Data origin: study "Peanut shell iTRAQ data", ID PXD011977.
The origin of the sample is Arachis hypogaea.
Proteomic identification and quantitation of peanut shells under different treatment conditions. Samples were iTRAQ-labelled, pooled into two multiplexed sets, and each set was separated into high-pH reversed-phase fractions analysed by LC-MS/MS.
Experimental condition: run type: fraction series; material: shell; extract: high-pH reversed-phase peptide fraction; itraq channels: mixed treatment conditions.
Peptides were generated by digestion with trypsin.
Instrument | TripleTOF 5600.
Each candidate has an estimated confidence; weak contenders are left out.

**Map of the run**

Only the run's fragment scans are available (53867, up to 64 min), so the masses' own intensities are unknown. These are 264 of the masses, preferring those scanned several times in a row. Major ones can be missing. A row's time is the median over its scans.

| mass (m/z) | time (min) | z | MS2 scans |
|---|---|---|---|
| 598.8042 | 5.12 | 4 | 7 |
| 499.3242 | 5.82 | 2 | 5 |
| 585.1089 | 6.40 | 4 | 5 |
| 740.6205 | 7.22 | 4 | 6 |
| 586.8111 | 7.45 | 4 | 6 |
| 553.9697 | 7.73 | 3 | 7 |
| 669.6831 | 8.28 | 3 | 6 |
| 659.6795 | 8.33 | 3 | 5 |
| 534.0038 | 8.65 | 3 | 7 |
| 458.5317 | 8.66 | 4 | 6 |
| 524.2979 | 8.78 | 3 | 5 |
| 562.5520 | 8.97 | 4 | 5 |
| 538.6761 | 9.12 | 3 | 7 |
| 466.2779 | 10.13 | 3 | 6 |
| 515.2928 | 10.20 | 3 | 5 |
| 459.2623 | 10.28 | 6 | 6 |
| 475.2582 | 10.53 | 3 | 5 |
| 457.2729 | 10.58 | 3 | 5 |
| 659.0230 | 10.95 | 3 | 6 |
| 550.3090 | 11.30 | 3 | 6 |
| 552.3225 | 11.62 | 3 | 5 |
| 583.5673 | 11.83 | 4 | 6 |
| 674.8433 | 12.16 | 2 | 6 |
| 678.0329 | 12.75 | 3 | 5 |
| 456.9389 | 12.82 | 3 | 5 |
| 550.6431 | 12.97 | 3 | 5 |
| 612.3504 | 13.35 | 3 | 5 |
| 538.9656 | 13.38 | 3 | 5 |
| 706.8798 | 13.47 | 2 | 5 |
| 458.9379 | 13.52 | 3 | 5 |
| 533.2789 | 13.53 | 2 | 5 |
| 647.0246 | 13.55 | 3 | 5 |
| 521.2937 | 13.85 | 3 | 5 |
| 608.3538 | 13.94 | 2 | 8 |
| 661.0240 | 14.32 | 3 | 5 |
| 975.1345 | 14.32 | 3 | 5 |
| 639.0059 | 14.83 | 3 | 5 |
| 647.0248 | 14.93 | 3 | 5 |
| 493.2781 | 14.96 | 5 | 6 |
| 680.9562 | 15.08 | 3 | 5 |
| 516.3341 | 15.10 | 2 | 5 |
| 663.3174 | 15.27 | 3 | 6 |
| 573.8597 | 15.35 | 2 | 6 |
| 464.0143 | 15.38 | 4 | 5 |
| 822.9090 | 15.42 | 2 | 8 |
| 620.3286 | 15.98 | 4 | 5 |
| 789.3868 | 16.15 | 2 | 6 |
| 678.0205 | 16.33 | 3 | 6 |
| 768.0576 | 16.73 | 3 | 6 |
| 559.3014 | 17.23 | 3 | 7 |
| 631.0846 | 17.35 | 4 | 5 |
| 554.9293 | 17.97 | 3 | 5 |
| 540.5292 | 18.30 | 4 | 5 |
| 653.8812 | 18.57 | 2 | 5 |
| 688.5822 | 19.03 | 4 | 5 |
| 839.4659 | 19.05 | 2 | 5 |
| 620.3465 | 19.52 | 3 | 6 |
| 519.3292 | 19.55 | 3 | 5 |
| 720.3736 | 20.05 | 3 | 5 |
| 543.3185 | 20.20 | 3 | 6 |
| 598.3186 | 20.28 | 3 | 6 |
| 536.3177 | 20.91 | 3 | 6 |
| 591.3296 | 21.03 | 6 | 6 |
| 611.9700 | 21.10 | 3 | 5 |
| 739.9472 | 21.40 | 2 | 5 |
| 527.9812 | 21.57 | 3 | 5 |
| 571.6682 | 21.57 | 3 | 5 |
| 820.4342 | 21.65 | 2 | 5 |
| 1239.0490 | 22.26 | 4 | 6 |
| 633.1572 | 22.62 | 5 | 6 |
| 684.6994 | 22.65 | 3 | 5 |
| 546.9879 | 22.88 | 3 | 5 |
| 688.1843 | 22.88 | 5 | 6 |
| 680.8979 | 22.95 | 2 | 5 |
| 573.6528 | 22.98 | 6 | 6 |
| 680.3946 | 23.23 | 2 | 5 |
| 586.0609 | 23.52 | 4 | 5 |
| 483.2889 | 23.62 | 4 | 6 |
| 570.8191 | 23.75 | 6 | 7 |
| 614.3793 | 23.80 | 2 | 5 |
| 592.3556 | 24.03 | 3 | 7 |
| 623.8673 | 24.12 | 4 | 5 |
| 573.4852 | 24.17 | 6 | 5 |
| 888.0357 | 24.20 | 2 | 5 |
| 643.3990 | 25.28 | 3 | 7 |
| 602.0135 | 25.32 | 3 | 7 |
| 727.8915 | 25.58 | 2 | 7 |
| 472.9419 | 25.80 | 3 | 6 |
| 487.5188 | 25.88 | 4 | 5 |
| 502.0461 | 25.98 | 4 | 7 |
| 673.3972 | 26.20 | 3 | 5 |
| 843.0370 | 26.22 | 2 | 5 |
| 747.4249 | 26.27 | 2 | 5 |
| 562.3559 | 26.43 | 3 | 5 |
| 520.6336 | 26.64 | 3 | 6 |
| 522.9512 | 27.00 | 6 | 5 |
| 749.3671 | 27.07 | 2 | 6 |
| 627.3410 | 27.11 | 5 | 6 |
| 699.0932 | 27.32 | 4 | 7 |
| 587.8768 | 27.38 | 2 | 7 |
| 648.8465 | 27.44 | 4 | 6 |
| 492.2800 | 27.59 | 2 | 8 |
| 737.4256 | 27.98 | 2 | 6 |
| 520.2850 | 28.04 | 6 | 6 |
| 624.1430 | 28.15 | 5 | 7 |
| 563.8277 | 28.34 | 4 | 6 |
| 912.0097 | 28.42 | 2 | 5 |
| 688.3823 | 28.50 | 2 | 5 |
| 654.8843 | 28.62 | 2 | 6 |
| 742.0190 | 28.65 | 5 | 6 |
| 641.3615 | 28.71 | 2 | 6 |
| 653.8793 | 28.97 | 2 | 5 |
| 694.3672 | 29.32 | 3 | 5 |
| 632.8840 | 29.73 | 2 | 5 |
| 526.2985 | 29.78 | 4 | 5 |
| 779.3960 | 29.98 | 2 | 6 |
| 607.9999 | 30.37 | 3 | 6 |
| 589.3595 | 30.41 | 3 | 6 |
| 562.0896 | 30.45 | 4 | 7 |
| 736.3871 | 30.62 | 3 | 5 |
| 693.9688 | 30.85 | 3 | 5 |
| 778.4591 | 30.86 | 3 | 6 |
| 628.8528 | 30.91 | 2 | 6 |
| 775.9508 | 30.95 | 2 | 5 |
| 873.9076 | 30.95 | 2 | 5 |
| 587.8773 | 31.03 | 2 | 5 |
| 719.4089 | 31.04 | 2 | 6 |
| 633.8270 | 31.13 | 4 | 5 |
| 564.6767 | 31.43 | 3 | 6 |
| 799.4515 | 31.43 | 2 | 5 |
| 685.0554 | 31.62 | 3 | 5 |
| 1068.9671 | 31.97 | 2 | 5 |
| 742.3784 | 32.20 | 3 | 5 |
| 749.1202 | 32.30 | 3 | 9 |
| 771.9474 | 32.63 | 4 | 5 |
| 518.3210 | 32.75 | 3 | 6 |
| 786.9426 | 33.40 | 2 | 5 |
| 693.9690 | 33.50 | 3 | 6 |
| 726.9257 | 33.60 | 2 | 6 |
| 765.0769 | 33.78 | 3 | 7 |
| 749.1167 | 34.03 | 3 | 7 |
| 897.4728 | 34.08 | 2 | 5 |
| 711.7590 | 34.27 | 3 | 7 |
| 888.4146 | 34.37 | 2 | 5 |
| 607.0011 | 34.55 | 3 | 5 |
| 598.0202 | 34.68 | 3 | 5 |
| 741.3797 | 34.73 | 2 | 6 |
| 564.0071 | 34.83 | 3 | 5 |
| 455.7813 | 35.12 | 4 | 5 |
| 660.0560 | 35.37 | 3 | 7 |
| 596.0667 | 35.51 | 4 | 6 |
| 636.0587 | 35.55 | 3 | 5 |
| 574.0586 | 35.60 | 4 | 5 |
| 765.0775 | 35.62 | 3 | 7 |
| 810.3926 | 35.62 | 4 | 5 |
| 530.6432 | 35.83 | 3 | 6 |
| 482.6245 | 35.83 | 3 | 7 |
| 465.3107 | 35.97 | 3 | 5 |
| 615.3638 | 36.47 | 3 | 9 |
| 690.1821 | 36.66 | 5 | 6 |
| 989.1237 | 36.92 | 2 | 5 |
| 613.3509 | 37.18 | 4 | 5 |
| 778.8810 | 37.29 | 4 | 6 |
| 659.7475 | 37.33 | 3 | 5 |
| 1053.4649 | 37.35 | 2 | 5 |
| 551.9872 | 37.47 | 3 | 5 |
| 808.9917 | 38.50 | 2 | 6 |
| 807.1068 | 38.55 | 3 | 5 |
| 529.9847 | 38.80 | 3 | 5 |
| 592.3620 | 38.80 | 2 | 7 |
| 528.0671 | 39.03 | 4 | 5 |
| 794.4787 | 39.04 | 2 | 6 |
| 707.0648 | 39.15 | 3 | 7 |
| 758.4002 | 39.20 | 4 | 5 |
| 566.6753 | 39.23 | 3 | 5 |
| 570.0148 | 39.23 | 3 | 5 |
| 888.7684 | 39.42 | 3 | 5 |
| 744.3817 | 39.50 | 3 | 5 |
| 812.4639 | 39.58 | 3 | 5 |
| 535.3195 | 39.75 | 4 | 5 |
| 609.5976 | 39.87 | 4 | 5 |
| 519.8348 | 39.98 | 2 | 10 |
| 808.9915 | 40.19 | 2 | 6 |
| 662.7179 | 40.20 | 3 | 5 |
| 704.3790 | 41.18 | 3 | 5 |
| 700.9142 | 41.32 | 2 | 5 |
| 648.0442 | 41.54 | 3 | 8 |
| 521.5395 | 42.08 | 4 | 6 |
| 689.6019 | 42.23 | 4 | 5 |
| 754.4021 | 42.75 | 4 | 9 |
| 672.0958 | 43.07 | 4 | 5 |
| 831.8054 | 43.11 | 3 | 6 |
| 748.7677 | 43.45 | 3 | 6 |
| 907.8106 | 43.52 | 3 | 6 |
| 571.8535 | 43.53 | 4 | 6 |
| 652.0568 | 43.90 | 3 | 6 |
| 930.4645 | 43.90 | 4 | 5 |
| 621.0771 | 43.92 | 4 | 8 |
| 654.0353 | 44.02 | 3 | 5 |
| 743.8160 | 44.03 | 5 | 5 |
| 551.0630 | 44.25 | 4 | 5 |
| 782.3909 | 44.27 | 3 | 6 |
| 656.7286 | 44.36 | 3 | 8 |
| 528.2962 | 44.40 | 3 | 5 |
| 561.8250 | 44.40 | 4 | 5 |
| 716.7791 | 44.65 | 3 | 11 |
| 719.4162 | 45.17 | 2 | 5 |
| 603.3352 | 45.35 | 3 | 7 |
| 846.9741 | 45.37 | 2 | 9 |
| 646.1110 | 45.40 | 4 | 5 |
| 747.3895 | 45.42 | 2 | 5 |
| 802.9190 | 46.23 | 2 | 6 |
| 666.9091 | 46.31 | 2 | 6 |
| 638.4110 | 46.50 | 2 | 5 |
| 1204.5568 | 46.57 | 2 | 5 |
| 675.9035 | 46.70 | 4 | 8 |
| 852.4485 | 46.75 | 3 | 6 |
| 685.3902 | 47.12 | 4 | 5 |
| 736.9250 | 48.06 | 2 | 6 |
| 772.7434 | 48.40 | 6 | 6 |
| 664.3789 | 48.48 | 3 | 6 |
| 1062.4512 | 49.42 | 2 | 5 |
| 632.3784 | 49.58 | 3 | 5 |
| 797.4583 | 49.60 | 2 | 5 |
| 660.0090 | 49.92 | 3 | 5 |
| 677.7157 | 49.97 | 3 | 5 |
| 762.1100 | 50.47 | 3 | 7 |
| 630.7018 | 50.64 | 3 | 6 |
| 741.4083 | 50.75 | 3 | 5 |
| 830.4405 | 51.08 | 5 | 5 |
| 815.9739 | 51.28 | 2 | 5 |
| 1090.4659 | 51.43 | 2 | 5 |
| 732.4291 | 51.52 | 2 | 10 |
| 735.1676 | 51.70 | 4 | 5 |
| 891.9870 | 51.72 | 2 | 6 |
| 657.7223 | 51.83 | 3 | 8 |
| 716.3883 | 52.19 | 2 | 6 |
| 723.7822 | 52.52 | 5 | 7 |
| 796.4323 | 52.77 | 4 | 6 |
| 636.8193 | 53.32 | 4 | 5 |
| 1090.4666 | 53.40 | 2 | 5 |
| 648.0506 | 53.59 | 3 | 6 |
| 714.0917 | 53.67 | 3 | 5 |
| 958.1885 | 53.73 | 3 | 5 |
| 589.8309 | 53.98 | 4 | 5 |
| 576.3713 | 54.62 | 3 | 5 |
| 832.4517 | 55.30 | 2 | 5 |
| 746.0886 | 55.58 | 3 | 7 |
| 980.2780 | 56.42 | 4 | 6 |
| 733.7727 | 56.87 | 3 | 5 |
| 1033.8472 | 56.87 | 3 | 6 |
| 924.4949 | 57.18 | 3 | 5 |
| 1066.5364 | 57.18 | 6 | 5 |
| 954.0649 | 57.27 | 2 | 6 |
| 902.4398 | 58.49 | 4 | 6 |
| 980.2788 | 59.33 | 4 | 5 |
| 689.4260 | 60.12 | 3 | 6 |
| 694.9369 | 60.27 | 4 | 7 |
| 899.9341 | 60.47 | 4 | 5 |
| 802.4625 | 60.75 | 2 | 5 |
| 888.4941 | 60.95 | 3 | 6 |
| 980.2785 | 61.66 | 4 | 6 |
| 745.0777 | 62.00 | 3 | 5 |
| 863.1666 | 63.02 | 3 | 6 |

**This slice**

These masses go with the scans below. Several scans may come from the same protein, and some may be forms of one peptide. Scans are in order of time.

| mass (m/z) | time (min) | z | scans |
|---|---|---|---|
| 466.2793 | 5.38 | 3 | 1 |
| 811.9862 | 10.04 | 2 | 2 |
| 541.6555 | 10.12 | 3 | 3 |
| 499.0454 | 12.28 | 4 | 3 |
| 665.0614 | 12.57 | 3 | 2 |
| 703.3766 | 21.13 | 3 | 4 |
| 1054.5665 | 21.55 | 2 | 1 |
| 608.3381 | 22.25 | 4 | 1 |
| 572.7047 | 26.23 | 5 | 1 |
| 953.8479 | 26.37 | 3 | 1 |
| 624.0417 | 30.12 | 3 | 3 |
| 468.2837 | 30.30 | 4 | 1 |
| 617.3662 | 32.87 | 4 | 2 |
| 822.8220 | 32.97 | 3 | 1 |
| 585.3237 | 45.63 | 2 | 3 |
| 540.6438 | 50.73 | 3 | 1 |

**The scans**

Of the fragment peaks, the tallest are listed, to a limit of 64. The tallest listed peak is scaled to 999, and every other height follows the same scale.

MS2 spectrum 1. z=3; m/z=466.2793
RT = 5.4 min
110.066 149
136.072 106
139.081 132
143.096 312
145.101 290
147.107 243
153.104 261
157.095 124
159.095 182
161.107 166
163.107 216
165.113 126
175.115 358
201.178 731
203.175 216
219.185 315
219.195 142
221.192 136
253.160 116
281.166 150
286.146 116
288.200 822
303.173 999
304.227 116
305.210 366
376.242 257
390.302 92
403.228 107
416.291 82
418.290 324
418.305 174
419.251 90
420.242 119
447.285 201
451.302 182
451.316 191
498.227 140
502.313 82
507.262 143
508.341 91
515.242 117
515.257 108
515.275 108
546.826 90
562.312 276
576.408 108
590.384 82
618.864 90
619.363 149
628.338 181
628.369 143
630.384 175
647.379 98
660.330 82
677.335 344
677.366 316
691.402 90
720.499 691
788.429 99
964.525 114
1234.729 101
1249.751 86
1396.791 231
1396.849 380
Peaks accounted for: 451.316 = y1, 720.499 = y3, 447.285 = b2, 562.312 = b3, 677.335 = b4, 590.384 = y2-NH3, 305.210 = tag ion
Best hit: (itraq8)-AADDLRK(itraq8), 0.90

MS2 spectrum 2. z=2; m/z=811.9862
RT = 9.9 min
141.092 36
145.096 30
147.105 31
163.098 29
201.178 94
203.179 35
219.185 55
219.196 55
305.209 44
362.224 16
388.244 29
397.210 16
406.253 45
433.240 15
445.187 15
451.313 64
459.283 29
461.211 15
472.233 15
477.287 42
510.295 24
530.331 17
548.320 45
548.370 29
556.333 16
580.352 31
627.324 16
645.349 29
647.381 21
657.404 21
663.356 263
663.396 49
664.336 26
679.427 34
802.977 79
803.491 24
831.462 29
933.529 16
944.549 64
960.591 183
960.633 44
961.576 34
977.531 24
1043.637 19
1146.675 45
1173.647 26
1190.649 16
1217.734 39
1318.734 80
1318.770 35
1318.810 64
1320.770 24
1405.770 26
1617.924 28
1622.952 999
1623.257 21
Peaks accounted for: 451.313 = y1, 580.352 = y2, 679.427 = y3, 960.591 = y6, 1146.675 = y8, 406.253 = b1, 477.287 = b2, 548.320 = b3, 663.356 = b4, 831.462 = b6, 944.549 = b7, 459.283 = b2-H2O, 530.331 = b3-H2O, 645.349 = b4-H2O, 802.977 = p-H2O^2, 1622.952 = p, 305.209 = tag ion
Best hit: (itraq8)-TAADPAIVEK(itraq8), 0.99

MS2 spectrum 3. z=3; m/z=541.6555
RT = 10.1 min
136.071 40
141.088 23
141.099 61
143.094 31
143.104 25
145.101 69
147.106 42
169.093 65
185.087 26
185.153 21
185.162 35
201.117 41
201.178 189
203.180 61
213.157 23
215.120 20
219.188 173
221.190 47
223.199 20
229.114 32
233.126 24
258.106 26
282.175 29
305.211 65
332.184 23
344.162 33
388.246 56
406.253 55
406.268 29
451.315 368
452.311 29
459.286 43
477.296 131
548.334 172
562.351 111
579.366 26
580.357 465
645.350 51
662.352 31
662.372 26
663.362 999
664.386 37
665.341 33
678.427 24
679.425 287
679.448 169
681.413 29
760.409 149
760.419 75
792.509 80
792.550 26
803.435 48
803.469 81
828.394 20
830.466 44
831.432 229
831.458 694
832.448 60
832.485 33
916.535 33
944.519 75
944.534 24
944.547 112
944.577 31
Same neutral mass as scan 2, in a different charge state and at about the same time. Recurring here: scan 2's b2, b3, b4, b6, b7, y1, y2 and y3.
Peaks accounted for: 451.315 = y1, 580.357 = y2, 679.425 = y3, 792.509 = y4, 406.253 = b1, 477.296 = b2, 548.334 = b3, 663.362 = b4, 760.419 = b5, 831.458 = b6, 944.534 = b7, 562.351 = y2-H2O, 282.175 = y2-NH3^2, 388.246 = y4-NH3^2, 459.286 = b2-H2O, 645.350 = b4-H2O, 916.535 = a7, 213.157 = int. IV, 258.106 = int. AAD, 305.211 = tag ion
Best hit: (itraq8)-TAADPAIVEK(itraq8), 0.99

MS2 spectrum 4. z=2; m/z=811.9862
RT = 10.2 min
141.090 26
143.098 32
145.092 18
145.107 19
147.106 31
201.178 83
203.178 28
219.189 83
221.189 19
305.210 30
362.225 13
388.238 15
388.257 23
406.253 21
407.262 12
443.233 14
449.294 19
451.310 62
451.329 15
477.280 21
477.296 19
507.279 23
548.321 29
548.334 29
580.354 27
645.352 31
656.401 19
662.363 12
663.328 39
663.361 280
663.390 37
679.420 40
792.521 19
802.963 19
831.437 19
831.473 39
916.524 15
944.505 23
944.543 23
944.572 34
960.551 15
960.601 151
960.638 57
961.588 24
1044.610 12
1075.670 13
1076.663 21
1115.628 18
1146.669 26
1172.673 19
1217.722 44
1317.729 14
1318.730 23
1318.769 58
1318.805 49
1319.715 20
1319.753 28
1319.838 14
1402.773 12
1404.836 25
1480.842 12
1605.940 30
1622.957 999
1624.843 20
Same precursor as scan 2 and at about the same time. Recurring here: scan 2's b2, b4, b7, y1, y2, y3, y6 and y8.
Peaks accounted for: 451.310 = y1, 580.354 = y2, 679.420 = y3, 792.521 = y4, 960.601 = y6, 1146.669 = y8, 1217.722 = y9, 406.253 = b1, 477.296 = b2, 548.334 = b3, 663.361 = b4, 831.437 = b6, 944.543 = b7, 645.352 = b4-H2O, 449.294 = a2, 802.963 = p-H2O^2, 1622.957 = p, 305.210 = tag ion
Best hit: (itraq8)-TAADPAIVEK(itraq8), 0.99

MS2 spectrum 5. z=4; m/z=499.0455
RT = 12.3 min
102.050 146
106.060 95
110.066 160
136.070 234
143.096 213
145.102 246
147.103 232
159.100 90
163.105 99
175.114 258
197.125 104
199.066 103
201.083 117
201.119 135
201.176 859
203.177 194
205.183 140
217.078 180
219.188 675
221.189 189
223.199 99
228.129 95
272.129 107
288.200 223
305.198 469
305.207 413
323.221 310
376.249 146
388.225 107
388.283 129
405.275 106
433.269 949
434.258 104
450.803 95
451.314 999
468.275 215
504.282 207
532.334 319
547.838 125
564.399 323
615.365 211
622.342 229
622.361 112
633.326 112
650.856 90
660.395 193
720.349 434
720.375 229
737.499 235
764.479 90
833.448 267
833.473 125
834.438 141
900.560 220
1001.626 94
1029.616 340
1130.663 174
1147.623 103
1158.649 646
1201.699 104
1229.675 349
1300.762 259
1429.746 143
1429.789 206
Peaks accounted for: 451.314 = y1, 564.399 = y2, 764.479 = y4, 468.275 = b1, 900.560 = b2, 1029.616 = b3, 1158.649 = b4, 1229.675 = b5, 615.365 = b5^2, 1429.789 = b7, 1001.626 = a3, 1130.663 = a4, 1201.699 = a5
Best hit: (itraq8)-YK(itraq8)EEAAELK(itraq8), 0.99

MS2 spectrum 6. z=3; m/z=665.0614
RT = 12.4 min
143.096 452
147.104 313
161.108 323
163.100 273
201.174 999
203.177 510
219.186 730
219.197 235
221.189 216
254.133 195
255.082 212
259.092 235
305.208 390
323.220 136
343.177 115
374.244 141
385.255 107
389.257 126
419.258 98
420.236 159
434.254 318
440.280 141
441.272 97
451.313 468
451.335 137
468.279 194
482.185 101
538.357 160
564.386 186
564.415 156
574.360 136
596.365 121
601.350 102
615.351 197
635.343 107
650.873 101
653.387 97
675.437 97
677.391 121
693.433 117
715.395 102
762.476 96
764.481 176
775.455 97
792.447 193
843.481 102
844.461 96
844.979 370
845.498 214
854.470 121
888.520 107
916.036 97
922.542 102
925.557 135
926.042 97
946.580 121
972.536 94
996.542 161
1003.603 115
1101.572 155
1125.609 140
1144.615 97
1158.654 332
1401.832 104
Same neutral mass as scan 5, in a different charge state and at about the same time. Shared peaks include that scan's b1, b4, b5^2, y1 and y4.
Peaks accounted for: 451.313 = y1, 693.433 = y3, 764.481 = y4, 468.279 = b1, 1158.654 = b4, 615.351 = b5^2, 650.873 = b6^2, 715.395 = b7^2, 675.437 = y3-H2O, 440.280 = a1
Best hit: (itraq8)-YK(itraq8)EEAAELK(itraq8), 0.99

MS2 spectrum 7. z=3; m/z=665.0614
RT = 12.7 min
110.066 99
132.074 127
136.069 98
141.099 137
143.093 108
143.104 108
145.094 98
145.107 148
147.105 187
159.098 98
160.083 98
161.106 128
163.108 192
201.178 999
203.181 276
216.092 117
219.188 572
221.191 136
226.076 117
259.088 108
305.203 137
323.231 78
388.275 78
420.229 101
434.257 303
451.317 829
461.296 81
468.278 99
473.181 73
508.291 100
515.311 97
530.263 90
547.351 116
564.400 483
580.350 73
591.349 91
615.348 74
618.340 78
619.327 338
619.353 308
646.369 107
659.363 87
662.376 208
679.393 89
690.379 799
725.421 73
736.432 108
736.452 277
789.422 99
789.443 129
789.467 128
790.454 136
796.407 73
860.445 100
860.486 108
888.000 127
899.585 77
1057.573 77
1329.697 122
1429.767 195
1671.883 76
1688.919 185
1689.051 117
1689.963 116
The same precursor as scan 6 and at about the same time. The peaks in common include that scan's b1, b5^2 and y1.
Peaks accounted for: 451.317 = y1, 564.400 = y2, 468.278 = b1, 515.311 = b3^2, 615.348 = b5^2, 1429.767 = b7
Best hit: (itraq8)-YK(itraq8)EEAAELK(itraq8), 0.99

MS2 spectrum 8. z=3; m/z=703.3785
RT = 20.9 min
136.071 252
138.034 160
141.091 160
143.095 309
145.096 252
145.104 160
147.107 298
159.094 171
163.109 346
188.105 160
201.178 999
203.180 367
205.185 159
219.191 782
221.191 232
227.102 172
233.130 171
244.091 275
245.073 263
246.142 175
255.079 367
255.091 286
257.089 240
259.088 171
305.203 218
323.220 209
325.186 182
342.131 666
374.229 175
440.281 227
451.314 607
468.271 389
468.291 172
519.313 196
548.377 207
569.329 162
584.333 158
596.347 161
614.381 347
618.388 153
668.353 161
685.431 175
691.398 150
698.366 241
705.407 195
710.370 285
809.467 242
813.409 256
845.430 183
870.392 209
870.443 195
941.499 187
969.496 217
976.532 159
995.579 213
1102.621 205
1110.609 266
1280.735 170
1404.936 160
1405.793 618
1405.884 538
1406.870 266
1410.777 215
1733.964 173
Peaks accounted for: 451.314 = y1, 614.381 = y2, 685.431 = y3, 468.271 = b1, 569.329 = b2, 698.366 = b3, 813.409 = b4, 969.496 = b6, 440.281 = a1, 941.499 = a6
Best hit: (itraq8)-YTEN(deam)GVPEDLAYK(itraq8), 0.35

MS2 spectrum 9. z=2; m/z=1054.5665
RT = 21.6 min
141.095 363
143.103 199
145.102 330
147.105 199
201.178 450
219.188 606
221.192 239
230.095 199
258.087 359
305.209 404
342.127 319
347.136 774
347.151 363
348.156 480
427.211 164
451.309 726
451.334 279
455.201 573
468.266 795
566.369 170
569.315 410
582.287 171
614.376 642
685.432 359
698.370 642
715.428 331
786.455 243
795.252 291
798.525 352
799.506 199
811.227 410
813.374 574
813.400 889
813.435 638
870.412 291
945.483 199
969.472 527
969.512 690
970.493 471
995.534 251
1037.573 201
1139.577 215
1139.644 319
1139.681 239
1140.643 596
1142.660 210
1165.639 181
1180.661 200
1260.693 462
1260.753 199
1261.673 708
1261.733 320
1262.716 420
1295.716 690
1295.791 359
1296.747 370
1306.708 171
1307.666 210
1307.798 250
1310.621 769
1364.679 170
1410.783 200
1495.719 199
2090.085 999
Peaks accounted for: 451.309 = y1, 614.376 = y2, 685.432 = y3, 1139.644 = y7, 1295.716 = y9, 569.315 = b2, 698.370 = b3, 813.400 = b4, 870.412 = b5, 969.472 = b6, 1310.621 = b9, 342.127 = int. PED
Best hit: (itraq8)-YTEN(deam)GVPEDLAYK(itraq8), 0.99

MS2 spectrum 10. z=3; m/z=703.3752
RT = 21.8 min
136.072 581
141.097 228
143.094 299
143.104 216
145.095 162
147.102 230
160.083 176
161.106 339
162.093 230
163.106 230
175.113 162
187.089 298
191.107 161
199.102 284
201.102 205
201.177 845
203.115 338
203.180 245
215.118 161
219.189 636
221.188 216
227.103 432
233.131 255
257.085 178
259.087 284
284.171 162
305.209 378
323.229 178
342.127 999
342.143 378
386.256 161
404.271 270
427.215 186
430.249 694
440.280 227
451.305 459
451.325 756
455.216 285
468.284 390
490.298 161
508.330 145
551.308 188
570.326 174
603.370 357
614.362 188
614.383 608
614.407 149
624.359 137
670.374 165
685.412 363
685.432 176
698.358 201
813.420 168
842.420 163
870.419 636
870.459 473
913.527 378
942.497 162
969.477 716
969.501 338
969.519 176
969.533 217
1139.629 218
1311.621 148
The same neutral mass as scan 9, in a different charge state and at about the same time. Shared peaks include scan 9's b3, b5, b6, y2 and y7.
Peaks accounted for: 451.325 = y1, 614.383 = y2, 685.412 = y3, 913.527 = y5, 1139.629 = y7, 570.326 = y7^2, 468.284 = b1, 698.358 = b3, 870.419 = b5, 969.477 = b6, 551.308 = b2-H2O, 440.280 = a1, 670.374 = a3, 842.420 = a5, 455.216 = int. PEDL
Best hit: (itraq8)-YTEN(deam)GVPEDLAYK(itraq8), 0.98

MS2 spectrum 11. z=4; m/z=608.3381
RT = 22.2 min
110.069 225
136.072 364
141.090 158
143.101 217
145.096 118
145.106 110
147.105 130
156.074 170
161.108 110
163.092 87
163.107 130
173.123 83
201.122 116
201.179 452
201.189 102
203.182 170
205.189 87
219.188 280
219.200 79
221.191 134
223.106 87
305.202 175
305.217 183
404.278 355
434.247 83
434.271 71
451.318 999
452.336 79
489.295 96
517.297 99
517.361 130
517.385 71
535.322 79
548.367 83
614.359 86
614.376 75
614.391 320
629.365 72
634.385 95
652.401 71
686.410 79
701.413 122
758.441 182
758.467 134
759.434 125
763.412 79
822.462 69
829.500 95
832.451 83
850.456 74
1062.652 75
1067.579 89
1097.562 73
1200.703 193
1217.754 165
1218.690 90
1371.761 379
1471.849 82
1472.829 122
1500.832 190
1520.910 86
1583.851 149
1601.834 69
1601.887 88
Peaks accounted for: 451.318 = y1, 614.376 = y2, 701.413 = y3, 758.441 = y4, 404.278 = b1, 517.361 = b2, 1200.703 = b8, 629.365 = b9^2, 1371.761 = b10, 1500.832 = b11, 1601.887 = b12, 1583.851 = b12-H2O
Best hit: (itraq8)-VLMLRPADGNETAGSYK(itraq8), 0.99

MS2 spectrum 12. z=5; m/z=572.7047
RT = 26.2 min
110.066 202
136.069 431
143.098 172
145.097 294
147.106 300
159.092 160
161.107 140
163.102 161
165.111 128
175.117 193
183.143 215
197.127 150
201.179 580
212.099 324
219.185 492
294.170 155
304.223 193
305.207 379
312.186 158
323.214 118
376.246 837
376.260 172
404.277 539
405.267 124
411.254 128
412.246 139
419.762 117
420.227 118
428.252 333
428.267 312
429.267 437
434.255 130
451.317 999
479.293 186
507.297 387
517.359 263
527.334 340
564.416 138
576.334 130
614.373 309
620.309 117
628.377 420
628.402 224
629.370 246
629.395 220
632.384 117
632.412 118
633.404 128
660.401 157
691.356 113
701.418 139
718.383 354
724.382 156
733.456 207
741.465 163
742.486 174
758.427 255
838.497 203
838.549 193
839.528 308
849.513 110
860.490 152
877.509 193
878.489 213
Compared with scan 11, the neutral mass is about 429.16 Da heavier. The peaks in common include that scan's y1, y2, y3 and y4.
Peaks accounted for: 451.317 = y1, 614.373 = y2, 701.418 = y3, 758.427 = y4, 376.246 = b1, 507.297 = b2, 718.383 = b4, 479.293 = a2
Best hit: (itraq8)-AMPNVLM(ox)LRPADGNETAGSYK(itraq8), 0.90

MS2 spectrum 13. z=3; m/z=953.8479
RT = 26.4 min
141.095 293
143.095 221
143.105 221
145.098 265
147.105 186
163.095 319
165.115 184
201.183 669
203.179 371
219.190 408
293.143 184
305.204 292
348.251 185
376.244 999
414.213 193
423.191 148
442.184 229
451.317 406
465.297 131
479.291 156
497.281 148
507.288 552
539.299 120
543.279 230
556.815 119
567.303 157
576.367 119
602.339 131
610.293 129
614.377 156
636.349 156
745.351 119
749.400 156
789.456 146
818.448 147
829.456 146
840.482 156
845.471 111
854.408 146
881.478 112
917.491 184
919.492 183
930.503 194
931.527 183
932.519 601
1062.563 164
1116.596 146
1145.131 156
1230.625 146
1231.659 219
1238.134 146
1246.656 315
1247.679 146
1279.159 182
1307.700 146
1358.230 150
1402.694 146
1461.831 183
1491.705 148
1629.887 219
The same neutral mass as scan 12, at another charge and at about the same time. Shared peaks include scan 12's b1, b2, y1 and y2.
Peaks accounted for: 451.317 = y1, 614.377 = y2, 829.456 = y5, 930.503 = y6, 1230.625 = y9, 376.244 = b1, 507.288 = b2, 1629.887 = b12, 1062.563 = y17-H2O^2, 749.400 = b11-NH3^2, 348.251 = a1, 479.291 = a2
Best hit: (itraq8)-AMPNVLM(ox)LRPADGNETAGSYK(itraq8), 0.90

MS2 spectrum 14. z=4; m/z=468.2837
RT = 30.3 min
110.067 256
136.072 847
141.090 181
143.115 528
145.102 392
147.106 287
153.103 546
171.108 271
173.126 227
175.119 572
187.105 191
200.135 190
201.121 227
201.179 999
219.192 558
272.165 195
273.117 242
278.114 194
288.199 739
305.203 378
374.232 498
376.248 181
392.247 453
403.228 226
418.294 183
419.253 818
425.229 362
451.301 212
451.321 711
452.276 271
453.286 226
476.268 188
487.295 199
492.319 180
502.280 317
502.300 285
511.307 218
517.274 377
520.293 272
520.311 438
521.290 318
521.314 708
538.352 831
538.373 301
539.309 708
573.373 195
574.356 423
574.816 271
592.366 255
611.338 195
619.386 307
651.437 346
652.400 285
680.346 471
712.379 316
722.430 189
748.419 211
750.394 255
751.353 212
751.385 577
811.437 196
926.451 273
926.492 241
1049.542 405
Peaks accounted for: 451.321 = y1, 538.352 = y2, 651.437 = y3, 419.253 = b1, 520.311 = b2, 748.419 = b4, 453.286 = y6-NH3^2, 502.300 = b2-H2O
Best hit: (itraq8)-NTVESITGIISK(itraq8), 0.99

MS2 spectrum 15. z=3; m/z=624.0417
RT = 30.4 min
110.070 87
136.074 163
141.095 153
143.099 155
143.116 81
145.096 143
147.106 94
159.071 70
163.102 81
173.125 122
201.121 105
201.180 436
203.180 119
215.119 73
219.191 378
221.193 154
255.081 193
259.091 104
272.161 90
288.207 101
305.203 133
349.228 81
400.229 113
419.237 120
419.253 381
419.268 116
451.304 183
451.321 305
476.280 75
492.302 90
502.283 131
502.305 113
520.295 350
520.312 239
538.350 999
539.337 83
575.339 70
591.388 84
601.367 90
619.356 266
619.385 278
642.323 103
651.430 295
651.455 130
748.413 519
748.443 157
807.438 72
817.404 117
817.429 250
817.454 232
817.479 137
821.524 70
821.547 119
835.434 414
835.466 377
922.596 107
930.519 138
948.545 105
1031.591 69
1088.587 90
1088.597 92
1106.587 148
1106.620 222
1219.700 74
The same neutral mass as scan 14, in a different charge state and at about the same time. Recurring here: scan 14's b1, b4, y1, y2 and y3.
Peaks accounted for: 451.321 = y1, 538.350 = y2, 651.430 = y3, 821.547 = y5, 922.596 = y6, 419.253 = b1, 520.295 = b2, 748.413 = b4, 835.434 = b5, 948.545 = b6, 1106.587 = b8, 1219.700 = b9, 502.283 = b2-H2O, 601.367 = b3-H2O, 817.429 = b5-H2O, 930.519 = b6-H2O, 1088.587 = b8-H2O, 492.302 = a2, 591.388 = a3, 272.161 = int. ITG
Best hit: (itraq8)-NTVESITGIISK(itraq8), 0.99

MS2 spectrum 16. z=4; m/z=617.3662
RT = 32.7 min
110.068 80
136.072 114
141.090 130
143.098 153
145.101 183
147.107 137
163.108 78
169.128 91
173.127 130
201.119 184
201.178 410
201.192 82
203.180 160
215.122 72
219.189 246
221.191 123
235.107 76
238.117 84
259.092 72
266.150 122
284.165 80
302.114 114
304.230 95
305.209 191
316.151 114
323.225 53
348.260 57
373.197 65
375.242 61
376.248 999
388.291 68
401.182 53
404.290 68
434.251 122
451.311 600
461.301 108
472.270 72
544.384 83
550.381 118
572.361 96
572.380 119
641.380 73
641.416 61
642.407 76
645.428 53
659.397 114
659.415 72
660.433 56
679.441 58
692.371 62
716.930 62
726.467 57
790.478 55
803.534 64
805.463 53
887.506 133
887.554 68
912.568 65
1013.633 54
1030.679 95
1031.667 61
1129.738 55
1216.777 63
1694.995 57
Peaks accounted for: 451.311 = y1, 1030.679 = y3, 1129.738 = y4, 1216.777 = y5, 659.415 = y6^2, 716.930 = y7^2, 376.248 = b1, 572.361 = b3, 659.397 = b4, 887.506 = b6, 316.151 = int. SLD, 679.441 = int. VFK(itraq8), 305.209 = tag ion
Best hit: (itraq8)-APVSLDFDTSVFK(itraq8)K(itraq8), 0.99

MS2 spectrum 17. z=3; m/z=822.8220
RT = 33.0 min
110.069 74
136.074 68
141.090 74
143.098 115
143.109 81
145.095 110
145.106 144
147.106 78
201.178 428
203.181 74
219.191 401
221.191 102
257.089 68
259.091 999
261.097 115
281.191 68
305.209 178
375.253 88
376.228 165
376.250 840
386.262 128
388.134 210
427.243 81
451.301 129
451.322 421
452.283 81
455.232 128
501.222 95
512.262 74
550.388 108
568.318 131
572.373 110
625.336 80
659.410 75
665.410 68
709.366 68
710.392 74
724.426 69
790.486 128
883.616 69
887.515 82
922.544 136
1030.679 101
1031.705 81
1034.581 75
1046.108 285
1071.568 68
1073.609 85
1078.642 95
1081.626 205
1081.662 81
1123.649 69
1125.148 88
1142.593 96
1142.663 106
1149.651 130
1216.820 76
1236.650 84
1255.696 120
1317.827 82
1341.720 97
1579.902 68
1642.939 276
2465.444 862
Same neutral mass as scan 16, at another charge and at about the same time. Shared peaks include that scan's b1, b3, b4, b6, y1 and y3.
Peaks accounted for: 451.322 = y1, 883.616 = y2, 1030.679 = y3, 1317.827 = y6, 1579.902 = y8, 1046.108 = y13^2, 376.250 = b1, 572.373 = b3, 659.410 = b4, 887.515 = b6, 1034.581 = b7
Best hit: (itraq8)-APVSLDFDTSVFK(itraq8)K(itraq8), 0.98

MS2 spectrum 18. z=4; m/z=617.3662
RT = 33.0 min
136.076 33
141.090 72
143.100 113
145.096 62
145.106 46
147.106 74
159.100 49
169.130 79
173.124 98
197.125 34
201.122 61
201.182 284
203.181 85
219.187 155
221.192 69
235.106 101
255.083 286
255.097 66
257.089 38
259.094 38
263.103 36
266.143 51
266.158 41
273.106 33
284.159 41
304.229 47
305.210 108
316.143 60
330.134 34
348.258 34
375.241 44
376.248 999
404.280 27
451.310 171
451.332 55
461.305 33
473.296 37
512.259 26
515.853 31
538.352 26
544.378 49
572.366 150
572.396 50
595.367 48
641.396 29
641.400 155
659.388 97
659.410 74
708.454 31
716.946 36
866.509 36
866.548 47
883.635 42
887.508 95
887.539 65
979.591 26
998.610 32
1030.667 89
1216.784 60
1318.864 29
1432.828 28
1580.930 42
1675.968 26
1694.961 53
The same precursor as scan 16 and at about the same time. Recurring here: scan 16's b1, b3, b4, b6, y1, y3, y5 and y7^2.
Peaks accounted for: 451.310 = y1, 883.635 = y2, 1030.667 = y3, 515.853 = y3^2, 1216.784 = y5, 716.946 = y7^2, 1694.961 = y9, 376.248 = b1, 473.296 = b2, 572.366 = b3, 659.410 = b4, 887.508 = b6, 641.396 = b4-H2O, 348.258 = a1, 544.378 = a3, 284.159 = int. PVS, 305.210 = tag ion
Best hit: (itraq8)-APVSLDFDTSVFK(itraq8)K(itraq8), 0.99

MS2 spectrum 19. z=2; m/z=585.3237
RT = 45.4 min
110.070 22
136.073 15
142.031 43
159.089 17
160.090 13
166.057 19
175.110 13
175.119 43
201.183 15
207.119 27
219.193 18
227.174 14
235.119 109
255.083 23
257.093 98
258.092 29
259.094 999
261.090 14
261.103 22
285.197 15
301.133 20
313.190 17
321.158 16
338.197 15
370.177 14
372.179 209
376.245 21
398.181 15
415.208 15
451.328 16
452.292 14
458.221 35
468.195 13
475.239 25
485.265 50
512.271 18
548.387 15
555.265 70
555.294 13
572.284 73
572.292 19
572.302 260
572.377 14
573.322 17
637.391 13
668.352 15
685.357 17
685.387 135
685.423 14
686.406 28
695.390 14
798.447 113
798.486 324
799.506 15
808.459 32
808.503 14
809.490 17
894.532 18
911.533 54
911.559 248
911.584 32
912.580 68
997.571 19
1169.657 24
Peaks accounted for: none
Best hit: unassigned

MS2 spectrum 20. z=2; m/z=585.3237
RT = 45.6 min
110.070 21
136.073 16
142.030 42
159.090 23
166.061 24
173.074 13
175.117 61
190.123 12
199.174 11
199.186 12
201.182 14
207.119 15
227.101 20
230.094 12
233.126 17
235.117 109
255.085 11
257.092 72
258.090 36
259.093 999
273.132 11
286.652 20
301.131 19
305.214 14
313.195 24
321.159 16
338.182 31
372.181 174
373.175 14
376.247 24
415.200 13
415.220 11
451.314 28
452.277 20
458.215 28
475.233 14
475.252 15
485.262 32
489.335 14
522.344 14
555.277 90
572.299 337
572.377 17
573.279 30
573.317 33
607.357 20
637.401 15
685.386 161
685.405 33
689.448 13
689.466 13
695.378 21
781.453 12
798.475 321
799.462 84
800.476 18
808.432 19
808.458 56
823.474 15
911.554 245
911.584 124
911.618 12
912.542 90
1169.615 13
Peaks accounted for: none
Best hit: unassigned

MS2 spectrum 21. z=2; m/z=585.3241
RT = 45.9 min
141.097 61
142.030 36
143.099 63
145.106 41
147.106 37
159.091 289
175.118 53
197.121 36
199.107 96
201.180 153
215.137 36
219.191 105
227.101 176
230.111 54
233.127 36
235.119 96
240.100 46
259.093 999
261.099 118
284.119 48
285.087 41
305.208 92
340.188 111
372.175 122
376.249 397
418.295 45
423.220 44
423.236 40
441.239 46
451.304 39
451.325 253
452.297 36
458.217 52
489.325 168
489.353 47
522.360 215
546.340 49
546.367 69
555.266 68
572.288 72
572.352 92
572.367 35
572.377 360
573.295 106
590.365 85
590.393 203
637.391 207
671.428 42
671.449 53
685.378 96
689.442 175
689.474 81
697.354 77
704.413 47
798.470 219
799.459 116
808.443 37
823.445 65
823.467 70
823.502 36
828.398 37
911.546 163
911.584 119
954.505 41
Peaks accounted for: 451.325 = y1, 798.470 = y4, 911.546 = y5, 259.093 = b2, 372.175 = b3, 572.288 = b5
Best hit: (ac)-SELVTM(ox)K(itraq8), 0.30

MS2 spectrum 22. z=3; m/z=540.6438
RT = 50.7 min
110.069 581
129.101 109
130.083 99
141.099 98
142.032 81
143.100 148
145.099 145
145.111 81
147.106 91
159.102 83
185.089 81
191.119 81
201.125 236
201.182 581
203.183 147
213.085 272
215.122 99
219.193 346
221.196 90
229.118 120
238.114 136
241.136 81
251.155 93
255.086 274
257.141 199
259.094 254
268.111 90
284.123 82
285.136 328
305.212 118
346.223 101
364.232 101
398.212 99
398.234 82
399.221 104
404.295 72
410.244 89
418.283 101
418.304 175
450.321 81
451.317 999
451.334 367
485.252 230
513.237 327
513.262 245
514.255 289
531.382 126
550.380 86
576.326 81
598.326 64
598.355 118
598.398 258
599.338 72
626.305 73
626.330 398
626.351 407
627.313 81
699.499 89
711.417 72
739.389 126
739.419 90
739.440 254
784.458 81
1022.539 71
Peaks accounted for: 451.317 = y1, 598.398 = y2, 784.458 = y4, 229.118 = b2, 513.237 = b4, 626.330 = b5, 739.419 = b6, 1022.539 = b9, 201.125 = a2, 485.252 = a4, 711.417 = a6, 284.123 = int. PDA, 110.069 = imm(H), 305.212 = tag ion
Best hit: DLFHLLPDAFK(itraq8), 0.99

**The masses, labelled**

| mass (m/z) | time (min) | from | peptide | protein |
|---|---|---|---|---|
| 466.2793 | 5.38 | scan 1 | (itraq8)-AADDLRK(itraq8) | transketolase (A0A445EA33) |
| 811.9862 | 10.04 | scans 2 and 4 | (itraq8)-TAADPAIVEK(itraq8) | transketolase (A0A445EA33) |
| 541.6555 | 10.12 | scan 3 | (itraq8)-TAADPAIVEK(itraq8) | transketolase (A0A445EA33) |
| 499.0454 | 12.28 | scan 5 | (itraq8)-YK(itraq8)EEAAELK(itraq8) | transketolase (A0A445EA33) |
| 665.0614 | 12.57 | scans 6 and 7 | (itraq8)-YK(itraq8)EEAAELK(itraq8) | transketolase (A0A445EA33) |
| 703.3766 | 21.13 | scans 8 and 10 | (itraq8)-YTEN(deam)GVPEDLAYK(itraq8) | Ketol-acid reductoisomerase, chloroplastic (A0A445BXM8) |
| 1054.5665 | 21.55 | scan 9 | (itraq8)-YTEN(deam)GVPEDLAYK(itraq8) | Ketol-acid reductoisomerase, chloroplastic (A0A445BXM8) |
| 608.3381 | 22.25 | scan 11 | (itraq8)-VLMLRPADGNETAGSYK(itraq8) | transketolase (A0A445EA33) |
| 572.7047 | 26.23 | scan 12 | (itraq8)-AMPNVLM(ox)LRPADGNETAGSYK(itraq8) | transketolase (A0A445EA33) |
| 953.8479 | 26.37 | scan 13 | (itraq8)-AMPNVLM(ox)LRPADGNETAGSYK(itraq8) | transketolase (A0A445EA33) |
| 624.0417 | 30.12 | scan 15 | (itraq8)-NTVESITGIISK(itraq8) | Ketol-acid reductoisomerase, chloroplastic (A0A445BXM8) |
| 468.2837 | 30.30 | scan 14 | (itraq8)-NTVESITGIISK(itraq8) | Ketol-acid reductoisomerase, chloroplastic (A0A445BXM8) |
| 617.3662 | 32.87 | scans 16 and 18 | (itraq8)-APVSLDFDTSVFK(itraq8)K(itraq8) | Ketol-acid reductoisomerase, chloroplastic (A0A445BXM8) (or a close relative) |
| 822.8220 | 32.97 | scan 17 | (itraq8)-APVSLDFDTSVFK(itraq8)K(itraq8) | Ketol-acid reductoisomerase, chloroplastic (A0A445BXM8) (or a close relative) |
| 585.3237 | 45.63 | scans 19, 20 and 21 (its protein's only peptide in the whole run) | (ac)-SELVTM(ox)K(itraq8) (only a guess) | Glycine-rich protein (A0A445DA50), if the peptide is right (rests on one peptide) |
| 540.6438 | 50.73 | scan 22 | DLFHLLPDAFK(itraq8) | Ketol-acid reductoisomerase, chloroplastic (A0A445BXM8) |

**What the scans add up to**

- Scans 1, 2, 3, 4, 5, 6, 7, 11, 12 and 13: 5 peptides of transketolase (Ahy_A02g006335, A0A445EA33). These scans cover residues 71-80, 395-403, 559-579 and 642-648 of its 738 residues.
- Scans 9, 10, 14, 15, 16, 17, 18 and 22: 4 peptides of Ketol-acid reductoisomerase, chloroplastic (Ahy_A08g039902, A0A445BXM8). These scans cover residues 79-92, 110-120 and 335-359 of its 593 residues. 1 of the peptides could also come from a close relative. Scan 8 may belong here too.